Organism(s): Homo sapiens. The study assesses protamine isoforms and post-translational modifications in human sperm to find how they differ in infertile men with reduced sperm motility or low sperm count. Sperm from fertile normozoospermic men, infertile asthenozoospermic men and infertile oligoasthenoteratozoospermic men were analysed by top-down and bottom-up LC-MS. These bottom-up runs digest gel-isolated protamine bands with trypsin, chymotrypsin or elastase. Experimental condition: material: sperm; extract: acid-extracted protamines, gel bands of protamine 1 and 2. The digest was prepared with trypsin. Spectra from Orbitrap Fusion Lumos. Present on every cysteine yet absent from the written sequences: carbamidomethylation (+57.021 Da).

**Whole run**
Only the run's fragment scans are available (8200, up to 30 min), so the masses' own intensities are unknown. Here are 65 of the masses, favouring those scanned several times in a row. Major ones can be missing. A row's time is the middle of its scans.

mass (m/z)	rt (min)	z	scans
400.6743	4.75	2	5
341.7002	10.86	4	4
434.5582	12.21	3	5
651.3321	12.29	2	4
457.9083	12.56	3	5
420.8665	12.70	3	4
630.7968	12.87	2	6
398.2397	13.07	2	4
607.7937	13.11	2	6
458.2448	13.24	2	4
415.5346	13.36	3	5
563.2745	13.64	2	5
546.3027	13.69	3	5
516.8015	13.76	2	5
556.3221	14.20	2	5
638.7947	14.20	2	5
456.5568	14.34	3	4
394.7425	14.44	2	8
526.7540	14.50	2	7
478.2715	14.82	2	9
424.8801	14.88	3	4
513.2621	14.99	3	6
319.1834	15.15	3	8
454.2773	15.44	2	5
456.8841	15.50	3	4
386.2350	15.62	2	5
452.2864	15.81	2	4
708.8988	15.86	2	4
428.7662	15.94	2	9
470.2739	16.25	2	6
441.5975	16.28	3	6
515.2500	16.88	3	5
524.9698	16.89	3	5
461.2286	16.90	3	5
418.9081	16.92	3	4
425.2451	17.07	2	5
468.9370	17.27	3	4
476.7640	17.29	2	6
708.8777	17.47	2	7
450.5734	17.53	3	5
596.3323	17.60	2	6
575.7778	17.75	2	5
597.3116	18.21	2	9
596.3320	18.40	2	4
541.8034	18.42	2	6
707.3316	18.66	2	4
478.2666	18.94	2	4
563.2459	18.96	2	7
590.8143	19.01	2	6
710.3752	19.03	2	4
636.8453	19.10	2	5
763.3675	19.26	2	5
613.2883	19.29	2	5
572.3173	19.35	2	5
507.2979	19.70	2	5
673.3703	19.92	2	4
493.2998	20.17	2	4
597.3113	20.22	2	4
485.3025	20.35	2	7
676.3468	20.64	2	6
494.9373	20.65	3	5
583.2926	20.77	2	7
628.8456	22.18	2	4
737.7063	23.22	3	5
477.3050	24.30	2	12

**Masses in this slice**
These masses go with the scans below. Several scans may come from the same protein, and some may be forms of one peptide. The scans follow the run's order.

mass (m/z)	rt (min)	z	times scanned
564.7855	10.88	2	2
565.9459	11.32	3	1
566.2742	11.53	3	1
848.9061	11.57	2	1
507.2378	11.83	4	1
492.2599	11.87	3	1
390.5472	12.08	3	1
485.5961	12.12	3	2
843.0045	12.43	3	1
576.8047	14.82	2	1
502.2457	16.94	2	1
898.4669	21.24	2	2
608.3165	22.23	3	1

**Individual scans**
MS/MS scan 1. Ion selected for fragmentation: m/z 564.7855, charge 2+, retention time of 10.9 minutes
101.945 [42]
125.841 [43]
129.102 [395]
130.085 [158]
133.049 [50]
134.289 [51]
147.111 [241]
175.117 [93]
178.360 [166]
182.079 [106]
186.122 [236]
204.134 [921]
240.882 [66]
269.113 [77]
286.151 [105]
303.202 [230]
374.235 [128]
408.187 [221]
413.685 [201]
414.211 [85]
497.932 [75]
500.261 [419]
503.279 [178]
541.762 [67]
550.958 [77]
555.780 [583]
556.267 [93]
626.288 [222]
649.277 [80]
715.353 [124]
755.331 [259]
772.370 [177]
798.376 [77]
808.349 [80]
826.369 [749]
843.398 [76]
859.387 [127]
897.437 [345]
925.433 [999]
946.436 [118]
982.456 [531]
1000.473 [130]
Fragment matches: y1 147.111 | y2 204.134 | y3 303.202 | y4 374.235 | y5 503.279 | y7 715.353 | y9²⁺ 500.261 | b2 286.151 | b3 414.211 | b5 626.288 | b6 755.331 | b7 826.369 | b7²⁺ 413.685 | b8 925.433 | b9 982.456 | y1-H2O 129.102 | y1-NH3 130.085 | y2-H2O 186.122 | b7-H2O 808.349 | a7 798.376 | a8 897.437 | prec-H2O²⁺ 555.780 | prec-NH3²⁺ 556.267
Candidate: ERQPDEAVGK, probability 0.99

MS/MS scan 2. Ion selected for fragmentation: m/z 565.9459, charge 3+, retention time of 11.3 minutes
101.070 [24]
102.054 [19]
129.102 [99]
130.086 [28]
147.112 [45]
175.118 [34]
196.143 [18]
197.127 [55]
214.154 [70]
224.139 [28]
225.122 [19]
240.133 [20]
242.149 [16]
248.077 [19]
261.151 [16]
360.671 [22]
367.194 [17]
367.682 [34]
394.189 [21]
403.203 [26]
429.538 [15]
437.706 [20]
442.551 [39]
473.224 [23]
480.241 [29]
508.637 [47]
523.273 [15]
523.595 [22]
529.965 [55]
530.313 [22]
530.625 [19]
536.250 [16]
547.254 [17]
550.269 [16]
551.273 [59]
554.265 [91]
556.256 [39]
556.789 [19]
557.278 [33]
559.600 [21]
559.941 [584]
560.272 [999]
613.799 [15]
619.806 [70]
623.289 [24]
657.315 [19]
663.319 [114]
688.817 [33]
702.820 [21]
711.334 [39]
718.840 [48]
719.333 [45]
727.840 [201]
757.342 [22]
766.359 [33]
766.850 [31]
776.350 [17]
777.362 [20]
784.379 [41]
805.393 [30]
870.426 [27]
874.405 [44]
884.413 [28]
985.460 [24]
Fragment matches: y1 147.112 | y4 536.250 | y5 623.289 | y6²⁺ 360.671 | y7 777.362 | y8 874.405 | y8²⁺ 437.706 | y9²⁺ 473.224 | y10²⁺ 551.273 | y11²⁺ 619.806 | y12²⁺ 663.319 | y12³⁺ 442.551 | y13²⁺ 727.840 | y14²⁺ 784.379 | b2 242.149 | b13²⁺ 711.334 | y1-H2O 129.102 | y1-NH3 130.086 | y13-H2O²⁺ 718.840 | y13-NH3²⁺ 719.333 | b2-H2O 224.139 | b2-NH3 225.122 | b6-H2O²⁺ 367.194 | b6-NH3²⁺ 367.682 | b7-NH3 805.393 | b7-NH3²⁺ 403.203 | b9-NH3²⁺ 480.241 | b13-NH3²⁺ 702.820 | b14-H2O²⁺ 766.359 | b14-NH3²⁺ 766.850 | a1 101.070 | a2 214.154 | prec-H2O³⁺ 559.941 | prec-NH3³⁺ 560.272 | imm E 102.054
Candidate: QLESHRAPGPSTCQK, probability 0.99

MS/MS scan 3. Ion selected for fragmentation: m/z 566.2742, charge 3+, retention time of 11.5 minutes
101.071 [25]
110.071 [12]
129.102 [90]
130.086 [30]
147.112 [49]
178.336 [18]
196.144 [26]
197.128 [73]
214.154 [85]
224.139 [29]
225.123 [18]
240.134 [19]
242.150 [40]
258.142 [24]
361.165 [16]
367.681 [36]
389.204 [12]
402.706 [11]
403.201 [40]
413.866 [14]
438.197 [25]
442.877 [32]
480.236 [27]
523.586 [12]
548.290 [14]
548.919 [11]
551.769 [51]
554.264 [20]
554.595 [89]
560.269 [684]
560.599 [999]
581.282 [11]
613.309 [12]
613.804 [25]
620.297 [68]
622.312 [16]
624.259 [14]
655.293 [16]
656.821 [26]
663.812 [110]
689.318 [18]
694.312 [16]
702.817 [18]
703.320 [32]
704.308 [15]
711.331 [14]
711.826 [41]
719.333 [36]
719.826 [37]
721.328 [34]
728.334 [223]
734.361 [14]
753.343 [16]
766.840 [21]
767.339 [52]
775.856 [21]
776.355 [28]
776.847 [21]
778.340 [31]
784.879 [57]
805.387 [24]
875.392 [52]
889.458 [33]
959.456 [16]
Relative to scan 2, this peptide measures about 0.98 Da heavier. Recurring here: that scan's b2, b13²⁺ and y1. Moved by the same mass, divided by the ion's charge: that scan's y5 to 624.259, y6²⁺ to 361.165, y7 to 778.340, y8 to 875.392, y8²⁺ to 438.197.
Fragment matches: y1 147.112 | y5 624.259 | y6²⁺ 361.165 | y7 778.340 | y8 875.392 | y8²⁺ 438.197 | y10²⁺ 551.769 | y11²⁺ 620.297 | y12²⁺ 663.812 | y12³⁺ 442.877 | y13²⁺ 728.334 | y14²⁺ 784.879 | y14³⁺ 523.586 | b2 242.150 | b13²⁺ 711.331 | b14²⁺ 775.856 | y1-H2O 129.102 | y1-NH3 130.086 | y2-H2O 258.142 | y12-NH3²⁺ 655.293 | y13-H2O²⁺ 719.333 | y13-NH3²⁺ 719.826 | y14-NH3²⁺ 776.355 | b2-H2O 224.139 | b2-NH3 225.123 | b6-NH3 734.361 | b6-NH3²⁺ 367.681 | b7-NH3 805.387 | b7-H2O²⁺ 402.706 | b7-NH3²⁺ 403.201 | b9-NH3²⁺ 480.236 | b12-H2O²⁺ 622.312 | b13-NH3²⁺ 702.817 | b14-H2O²⁺ 766.840 | b14-NH3²⁺ 767.339 | a1 101.071 | a2 214.154 | prec-H2O³⁺ 560.269 | prec-NH3³⁺ 560.599 | imm H 110.071
Candidate: QLESHRAPGPSTCQ(deam)K, probability 0.90

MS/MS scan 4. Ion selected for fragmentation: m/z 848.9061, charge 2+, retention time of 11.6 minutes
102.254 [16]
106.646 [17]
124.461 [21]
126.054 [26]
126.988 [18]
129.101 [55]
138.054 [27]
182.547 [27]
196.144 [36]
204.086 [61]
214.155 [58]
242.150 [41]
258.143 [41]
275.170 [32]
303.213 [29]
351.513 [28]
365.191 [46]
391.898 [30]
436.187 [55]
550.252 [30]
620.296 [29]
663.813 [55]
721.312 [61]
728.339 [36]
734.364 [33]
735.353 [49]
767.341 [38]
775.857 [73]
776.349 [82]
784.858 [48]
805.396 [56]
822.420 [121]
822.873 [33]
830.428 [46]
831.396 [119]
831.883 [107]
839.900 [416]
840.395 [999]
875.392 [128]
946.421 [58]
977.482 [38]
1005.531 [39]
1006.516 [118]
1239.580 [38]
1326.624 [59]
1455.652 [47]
The same neutral mass as scan 3, in a different charge state and at about the same time. Shared peaks include scan 3's b2, b14²⁺, y8, y11²⁺, y12²⁺ and y13²⁺.
Fragment matches: y3 436.187 | y6 721.312 | y8 875.392 | y9 946.421 | y11 1239.580 | y11²⁺ 620.296 | y12 1326.624 | y12²⁺ 663.813 | y13 1455.652 | y13²⁺ 728.339 | b2 242.150 | b7 822.420 | b14²⁺ 775.857 | y1-H2O 129.101 | y2-H2O 258.143 | y14-NH3²⁺ 776.349 | b6-NH3 734.364 | b7-NH3 805.396 | b14-NH3²⁺ 767.341 | a2 214.155 | prec-H2O²⁺ 839.900 | prec-NH3²⁺ 840.395
Candidate: QLESHRAPGPSTCQ(deam)K, probability 0.90

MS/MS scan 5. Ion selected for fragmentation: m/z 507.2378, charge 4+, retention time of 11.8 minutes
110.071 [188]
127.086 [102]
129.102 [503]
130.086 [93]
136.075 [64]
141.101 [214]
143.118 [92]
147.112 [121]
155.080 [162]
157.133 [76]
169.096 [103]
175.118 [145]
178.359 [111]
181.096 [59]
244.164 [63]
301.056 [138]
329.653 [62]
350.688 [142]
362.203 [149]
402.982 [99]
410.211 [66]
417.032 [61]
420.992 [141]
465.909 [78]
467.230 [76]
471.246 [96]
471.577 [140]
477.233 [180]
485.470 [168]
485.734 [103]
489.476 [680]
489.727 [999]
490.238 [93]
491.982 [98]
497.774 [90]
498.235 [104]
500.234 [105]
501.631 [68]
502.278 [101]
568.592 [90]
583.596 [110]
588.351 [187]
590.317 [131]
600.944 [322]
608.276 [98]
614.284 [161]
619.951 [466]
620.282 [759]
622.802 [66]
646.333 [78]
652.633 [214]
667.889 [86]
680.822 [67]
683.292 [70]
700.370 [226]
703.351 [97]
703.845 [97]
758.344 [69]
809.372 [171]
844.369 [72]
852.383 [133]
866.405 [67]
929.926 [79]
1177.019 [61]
Fragment matches: y1 147.112 | y3 362.203 | y4 477.233 | y5 590.317 | y8²⁺ 485.734 | y12²⁺ 758.344 | y14²⁺ 852.383 | y14³⁺ 568.592 | y15³⁺ 600.944 | y16³⁺ 619.951 | y17⁴⁺ 489.476 | b2 169.096 | y1-H2O 129.102 | y1-NH3 130.086 | a2 141.101 | imm H 110.071 | y17⁴⁺ iso1 489.727 | y16³⁺ iso1 620.282
Candidate: APGPSTCQKEN(deam)QHLDSQK, probability 0.55 or APGPSTCQKENQ(deam)HLDSQK, probability 0.40
Positional isomers that this scan does not fully resolve.

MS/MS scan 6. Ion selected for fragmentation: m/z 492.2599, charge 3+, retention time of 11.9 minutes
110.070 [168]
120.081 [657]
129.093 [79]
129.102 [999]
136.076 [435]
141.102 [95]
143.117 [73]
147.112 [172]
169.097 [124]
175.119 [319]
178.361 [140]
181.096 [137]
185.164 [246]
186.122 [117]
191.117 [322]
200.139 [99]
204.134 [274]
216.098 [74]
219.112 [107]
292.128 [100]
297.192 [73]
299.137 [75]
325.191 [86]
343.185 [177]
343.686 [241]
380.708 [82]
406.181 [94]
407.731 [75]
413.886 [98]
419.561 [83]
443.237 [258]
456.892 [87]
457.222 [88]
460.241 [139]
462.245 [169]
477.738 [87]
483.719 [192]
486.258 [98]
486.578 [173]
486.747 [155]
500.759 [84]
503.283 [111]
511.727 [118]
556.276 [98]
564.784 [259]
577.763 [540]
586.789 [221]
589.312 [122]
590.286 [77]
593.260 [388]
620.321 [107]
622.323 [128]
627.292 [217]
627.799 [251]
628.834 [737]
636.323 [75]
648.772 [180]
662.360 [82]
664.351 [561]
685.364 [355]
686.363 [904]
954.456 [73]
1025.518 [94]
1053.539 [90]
Relative to scan 1, this peptide measures about 346.20 Da heavier. Shared peaks include that scan's y1, y2 and y5. Shifted by that mass, divided by the ion's charge: scan 1's b7²⁺ to 586.789 (b10²⁺ here).
Fragment matches: y1 147.112 | y2 204.134 | y5 503.283 | y10²⁺ 564.784 | y11²⁺ 628.834 | y12²⁺ 664.351 | y12³⁺ 443.237 | b2 219.112 | b6²⁺ 380.708 | b8²⁺ 486.747 | b10²⁺ 586.789 | b11²⁺ 636.323 | y1-H2O 129.102 | y2-H2O 186.122 | y10-NH3²⁺ 556.276 | y11-NH3²⁺ 620.321 | b8-H2O²⁺ 477.738 | a2 191.117 | prec-H2O³⁺ 486.258 | prec-NH3³⁺ 486.578 | imm F 120.081
Candidate: FAKERQPDEAVGK, probability 0.99

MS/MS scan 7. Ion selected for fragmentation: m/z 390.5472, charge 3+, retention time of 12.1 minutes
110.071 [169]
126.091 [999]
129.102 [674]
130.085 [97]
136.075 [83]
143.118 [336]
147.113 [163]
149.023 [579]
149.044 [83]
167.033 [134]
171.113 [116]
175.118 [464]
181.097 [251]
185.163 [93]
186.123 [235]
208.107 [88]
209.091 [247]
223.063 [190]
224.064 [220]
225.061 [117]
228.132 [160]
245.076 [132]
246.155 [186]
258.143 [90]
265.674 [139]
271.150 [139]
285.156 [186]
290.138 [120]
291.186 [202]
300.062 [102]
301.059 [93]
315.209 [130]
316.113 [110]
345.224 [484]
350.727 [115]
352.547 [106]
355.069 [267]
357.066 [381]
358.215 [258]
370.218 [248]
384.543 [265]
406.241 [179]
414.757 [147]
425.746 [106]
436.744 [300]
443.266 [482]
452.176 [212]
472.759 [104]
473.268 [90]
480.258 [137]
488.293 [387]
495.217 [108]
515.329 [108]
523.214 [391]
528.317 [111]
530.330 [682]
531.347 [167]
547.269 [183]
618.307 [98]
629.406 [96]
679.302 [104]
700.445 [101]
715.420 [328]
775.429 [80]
Fragment matches: y1 175.118 | y2 246.155 | y3 345.224 | y5²⁺ 265.674 | y6 629.406 | y6²⁺ 315.209 | y7 700.445 | y7²⁺ 350.727 | y9²⁺ 472.759 | y8-H2O²⁺ 406.241 | b2-H2O 208.107 | b2-NH3 209.091 | b4-H2O 452.176 | b5-H2O 523.214 | b7-H2O 679.302 | prec-H2O³⁺ 384.543 | internal-AVG 228.132 | internal-DEA 316.113
Candidate: QPDEAVGKVAR, probability 0.99

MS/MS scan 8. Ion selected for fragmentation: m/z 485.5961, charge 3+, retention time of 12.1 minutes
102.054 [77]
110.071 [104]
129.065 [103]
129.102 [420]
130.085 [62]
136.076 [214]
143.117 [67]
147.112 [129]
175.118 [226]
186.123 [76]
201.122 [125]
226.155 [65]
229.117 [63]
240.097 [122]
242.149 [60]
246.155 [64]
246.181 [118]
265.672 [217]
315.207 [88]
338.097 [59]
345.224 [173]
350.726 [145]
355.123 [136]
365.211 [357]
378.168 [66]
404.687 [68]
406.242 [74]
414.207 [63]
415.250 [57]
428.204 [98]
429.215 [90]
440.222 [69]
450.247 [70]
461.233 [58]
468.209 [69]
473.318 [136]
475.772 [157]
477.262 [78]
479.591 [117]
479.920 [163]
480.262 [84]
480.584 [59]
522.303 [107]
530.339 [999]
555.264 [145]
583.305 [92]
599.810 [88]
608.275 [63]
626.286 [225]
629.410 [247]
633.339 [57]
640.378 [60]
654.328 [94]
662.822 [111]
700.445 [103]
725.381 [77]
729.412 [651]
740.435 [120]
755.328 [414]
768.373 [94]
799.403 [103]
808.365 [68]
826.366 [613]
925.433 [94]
Compared with scan 7, the neutral mass is about 285.15 Da heavier. Shared peaks include that scan's y1, y2, y3, y5²⁺, y6, y6²⁺, y7 and y7²⁺.
Fragment matches: y1 175.118 | y2 246.155 | y3 345.224 | y4 473.318 | y5 530.339 | y5²⁺ 265.672 | y6 629.410 | y6²⁺ 315.207 | y7 700.445 | y7²⁺ 350.726 | y8²⁺ 415.250 | b3 414.207 | b5 626.286 | b6 755.328 | b6²⁺ 378.168 | b7 826.366 | b8 925.433 | y8-H2O²⁺ 406.242 | b5-H2O 608.275 | b7-H2O 808.365 | b7-H2O²⁺ 404.687 | a1 102.054 | prec-H2O³⁺ 479.591 | prec-NH3³⁺ 479.920 | internal-GK 186.123
Candidate: ERQPDEAVGKVAR, probability 0.99

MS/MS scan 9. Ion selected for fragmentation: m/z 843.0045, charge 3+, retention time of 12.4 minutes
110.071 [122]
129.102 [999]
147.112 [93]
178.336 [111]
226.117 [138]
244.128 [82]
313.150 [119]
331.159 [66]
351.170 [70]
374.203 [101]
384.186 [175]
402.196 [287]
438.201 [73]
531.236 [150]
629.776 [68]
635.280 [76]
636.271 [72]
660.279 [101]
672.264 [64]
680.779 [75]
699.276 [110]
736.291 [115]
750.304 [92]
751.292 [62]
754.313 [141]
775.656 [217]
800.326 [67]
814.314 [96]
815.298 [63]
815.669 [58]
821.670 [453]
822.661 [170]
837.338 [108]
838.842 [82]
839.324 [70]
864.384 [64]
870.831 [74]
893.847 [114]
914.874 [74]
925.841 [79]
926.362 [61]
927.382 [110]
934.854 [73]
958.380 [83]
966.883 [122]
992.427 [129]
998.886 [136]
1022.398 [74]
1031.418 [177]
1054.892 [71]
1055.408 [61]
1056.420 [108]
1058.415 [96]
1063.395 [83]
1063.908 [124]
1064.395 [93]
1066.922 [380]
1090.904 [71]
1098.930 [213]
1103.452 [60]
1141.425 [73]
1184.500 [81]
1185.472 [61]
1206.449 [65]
Fragment matches: y1 147.112 | y3 351.170 | y4 438.201 | y6 699.276 | y7 814.314 | y8 927.382 | y9 1056.420 | y10 1184.500 | y16²⁺ 998.886 | y17²⁺ 1063.395 | y18²⁺ 1098.930 | b3 331.159 | b4 402.196 | b5 531.236 | b6 660.279 | b10 1206.449 | b11²⁺ 672.264 | b12²⁺ 736.291 | b15²⁺ 914.874 | y1-H2O 129.102 | y6-CH4SO 635.280 | y7-CH4SO 750.304 | y9-CH4SO 992.427 | y15-NH3²⁺ 925.841 | y16-CH4SO²⁺ 966.883 | y17-NH3²⁺ 1054.892 | y18-CH4SO²⁺ 1066.922 | b3-H2O 313.150 | b4-H2O 384.186 | a4 374.203 | prec-CH4SO³⁺ 821.670 | prec-NH3³⁺ 837.338 | imm H 110.071
Candidate: SDKAEEQCQ(deam)EHQELDCTSGM(ox)K, probability 0.50 or SDKAEEQ(deam)CQEHQELDCTSGM(ox)K, probability 0.35 or SDKAEEQCQEHQ(deam)ELDCTSGM(ox)K, probability 0.10
Positional isomers that this scan does not fully resolve.

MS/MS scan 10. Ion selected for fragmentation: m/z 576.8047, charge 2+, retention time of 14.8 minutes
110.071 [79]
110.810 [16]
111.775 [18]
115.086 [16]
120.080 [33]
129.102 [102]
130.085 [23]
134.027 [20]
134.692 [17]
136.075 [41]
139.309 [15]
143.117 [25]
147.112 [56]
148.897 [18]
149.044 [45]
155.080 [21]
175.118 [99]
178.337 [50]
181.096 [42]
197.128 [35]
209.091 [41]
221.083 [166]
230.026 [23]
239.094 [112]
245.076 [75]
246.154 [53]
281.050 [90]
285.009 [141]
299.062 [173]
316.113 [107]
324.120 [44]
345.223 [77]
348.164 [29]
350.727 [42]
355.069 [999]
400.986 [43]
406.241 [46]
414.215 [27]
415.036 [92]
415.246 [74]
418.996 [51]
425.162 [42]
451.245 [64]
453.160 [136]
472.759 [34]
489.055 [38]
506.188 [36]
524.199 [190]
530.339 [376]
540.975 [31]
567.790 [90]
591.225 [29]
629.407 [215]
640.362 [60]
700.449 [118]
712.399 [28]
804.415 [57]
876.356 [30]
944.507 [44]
Against scan 7, the neutral mass is about 17.02 Da lighter. Shared peaks include scan 7's y1, y2, y3, y6, y7, y7²⁺ and y9²⁺.
Fragment matches: y1 175.118 | y2 246.154 | y3 345.223 | y5 530.339 | y6 629.407 | y7 700.449 | y7²⁺ 350.727 | y8²⁺ 415.246 | y9 944.507 | y9²⁺ 472.759 | b2 209.091 | b3 324.120 | b4 453.160 | b5 524.199 | y8-H2O²⁺ 406.241 | b5-H2O 506.188 | a2 181.096 | a4 425.162 | prec-H2O²⁺ 567.790 | internal-DEA 316.113
Candidate: (pyro)-QPDEAVGKVAR, probability 0.99

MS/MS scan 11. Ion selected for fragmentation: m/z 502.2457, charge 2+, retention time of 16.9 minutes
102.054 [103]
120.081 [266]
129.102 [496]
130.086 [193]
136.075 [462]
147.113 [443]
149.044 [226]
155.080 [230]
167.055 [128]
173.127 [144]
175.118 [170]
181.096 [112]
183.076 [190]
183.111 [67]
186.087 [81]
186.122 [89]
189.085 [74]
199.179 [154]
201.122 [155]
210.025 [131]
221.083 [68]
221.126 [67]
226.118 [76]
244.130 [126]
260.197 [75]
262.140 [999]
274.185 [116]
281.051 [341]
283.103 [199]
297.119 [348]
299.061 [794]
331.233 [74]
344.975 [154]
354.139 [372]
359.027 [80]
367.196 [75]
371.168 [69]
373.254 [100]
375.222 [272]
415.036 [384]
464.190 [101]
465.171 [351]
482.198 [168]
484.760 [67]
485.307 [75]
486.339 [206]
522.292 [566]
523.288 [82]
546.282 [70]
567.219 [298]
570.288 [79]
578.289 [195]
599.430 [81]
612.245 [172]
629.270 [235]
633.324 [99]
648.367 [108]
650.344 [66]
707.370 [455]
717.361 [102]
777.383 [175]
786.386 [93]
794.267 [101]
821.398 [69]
Fragment matches: y1 147.113 | y2 262.140 | y3 375.222 | y4 522.292 | y5 650.344 | y6 707.370 | b2 183.076 | b3 297.119 | b4 354.139 | b5 482.198 | b6 629.270 | y1-H2O 129.102 | y1-NH3 130.086 | y2-H2O 244.130 | y5-NH3 633.324 | b5-H2O 464.190 | b5-NH3 465.171 | b6-NH3 612.245 | a2 155.080 | internal-AN 186.087 | internal-ANGQ 371.168 | imm F 120.081
Candidate: (pyro)-QANGQFIDK, probability 0.99

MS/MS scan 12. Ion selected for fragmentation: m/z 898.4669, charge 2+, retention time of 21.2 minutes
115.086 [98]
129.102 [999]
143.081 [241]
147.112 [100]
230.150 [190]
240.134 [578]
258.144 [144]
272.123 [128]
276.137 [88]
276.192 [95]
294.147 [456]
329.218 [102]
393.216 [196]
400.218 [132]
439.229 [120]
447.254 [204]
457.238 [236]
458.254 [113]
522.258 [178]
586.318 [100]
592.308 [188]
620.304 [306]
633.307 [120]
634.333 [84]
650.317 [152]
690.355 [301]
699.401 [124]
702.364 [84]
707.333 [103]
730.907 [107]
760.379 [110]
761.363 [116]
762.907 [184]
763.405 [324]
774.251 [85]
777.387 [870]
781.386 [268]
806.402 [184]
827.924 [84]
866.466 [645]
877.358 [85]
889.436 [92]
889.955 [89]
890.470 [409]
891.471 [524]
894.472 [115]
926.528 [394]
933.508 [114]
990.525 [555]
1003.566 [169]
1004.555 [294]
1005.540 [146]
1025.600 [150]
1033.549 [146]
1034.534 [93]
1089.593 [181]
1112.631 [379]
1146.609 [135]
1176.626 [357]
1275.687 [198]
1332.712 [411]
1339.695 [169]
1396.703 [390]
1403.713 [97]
Fragment matches: y1 147.112 | y2 294.147 | y3 393.216 | y4 522.258 | y5 650.317 | y6 763.405 | y8 933.508 | y9 990.525 | y10 1089.593 | y11 1176.626 | y12 1339.695 | y13 1396.703 | y14²⁺ 762.907 | b2 143.081 | b3 272.123 | b4 400.218 | b5 457.238 | b6 620.304 | b7 707.333 | b8 806.402 | b12 1146.609 | b14 1403.713 | b14²⁺ 702.364 | y1-H2O 129.102 | y2-CH4SO 230.150 | y2-H2O 276.137 | y3-CH4SO 329.218 | y5-CH4SO 586.318 | y6-CH4SO 699.401 | y8-H2O²⁺ 458.254 | y9-CH4SO 926.528 | y10-CH4SO 1025.600 | y11-CH4SO 1112.631 | y12-CH4SO 1275.687 | y13-CH4SO 1332.712 | y14-CH4SO²⁺ 730.907 | b5-H2O 439.229 | a2 115.086 | a6 592.308 | prec-CH4SO²⁺ 866.466 | prec-NH3²⁺ 889.955 | internal-EK-H2O 240.134 | internal-EK 258.144
Candidate: AAEKGYSVGGLLQEVM(ox)K, probability 0.99

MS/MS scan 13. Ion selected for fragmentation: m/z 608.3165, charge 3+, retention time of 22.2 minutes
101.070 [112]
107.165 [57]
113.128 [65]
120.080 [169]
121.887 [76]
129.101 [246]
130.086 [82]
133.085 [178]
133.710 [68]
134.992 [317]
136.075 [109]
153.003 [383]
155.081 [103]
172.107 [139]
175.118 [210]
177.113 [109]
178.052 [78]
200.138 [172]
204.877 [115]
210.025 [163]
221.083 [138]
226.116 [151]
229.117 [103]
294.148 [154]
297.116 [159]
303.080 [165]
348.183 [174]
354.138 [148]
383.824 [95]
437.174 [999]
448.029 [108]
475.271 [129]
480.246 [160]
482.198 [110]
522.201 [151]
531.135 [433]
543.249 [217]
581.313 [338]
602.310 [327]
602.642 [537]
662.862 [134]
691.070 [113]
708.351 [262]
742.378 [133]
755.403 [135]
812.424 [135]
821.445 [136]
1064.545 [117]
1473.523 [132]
Fragment matches: y2 294.148 | y4 480.246 | y6 708.351 | y7 821.445 | y8²⁺ 475.271 | y9 1064.545 | y11²⁺ 662.862 | y13²⁺ 755.403 | y14²⁺ 812.424 | y1-H2O 129.101 | y1-NH3 130.086 | b3-NH3 297.116 | b4-NH3 354.138 | b5-NH3 482.198 | a1 101.070 | a2 172.107 | prec-H2O³⁺ 602.310 | prec-NH3³⁺ 602.642 | imm F 120.080
Candidate: QANGQFIDKLVESVM(ox)K, probability 0.99

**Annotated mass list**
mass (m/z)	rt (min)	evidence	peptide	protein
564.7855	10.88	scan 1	ERQPDEAVGK	AKAP4
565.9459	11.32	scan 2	QLESHRAPGPSTCQK	AKAP4
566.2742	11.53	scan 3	QLESHRAPGPSTCQ(deam)K	AKAP4
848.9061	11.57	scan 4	QLESHRAPGPSTCQ(deam)K	AKAP4
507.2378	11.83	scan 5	APGPSTCQKEN(deam)QHLDSQK (site uncertain)	AKAP4
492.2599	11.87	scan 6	FAKERQPDEAVGK	AKAP4
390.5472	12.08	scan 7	QPDEAVGKVAR	AKAP4
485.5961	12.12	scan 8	ERQPDEAVGKVAR	AKAP4
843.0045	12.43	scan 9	SDKAEEQCQ(deam)EHQELDCTSGM(ox)K (site uncertain)	AKAP4
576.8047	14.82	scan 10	(pyro)-QPDEAVGKVAR	AKAP4
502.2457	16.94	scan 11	(pyro)-QANGQFIDK	AKAP4
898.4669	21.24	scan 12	AAEKGYSVGGLLQEVM(ox)K	AKAP4
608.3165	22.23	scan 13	QANGQFIDKLVESVM(ox)K	AKAP4

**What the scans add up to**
- Scans 1, 2, 3, 4, 5, 6, 7, 8, 9, 10, 11, 12 and 13: 10 peptides of A-kinase anchor protein 4 (AKAP4, Q5JQC9). These scans cover residues 600-623, 670-706 and 811-843 of its 854 residues.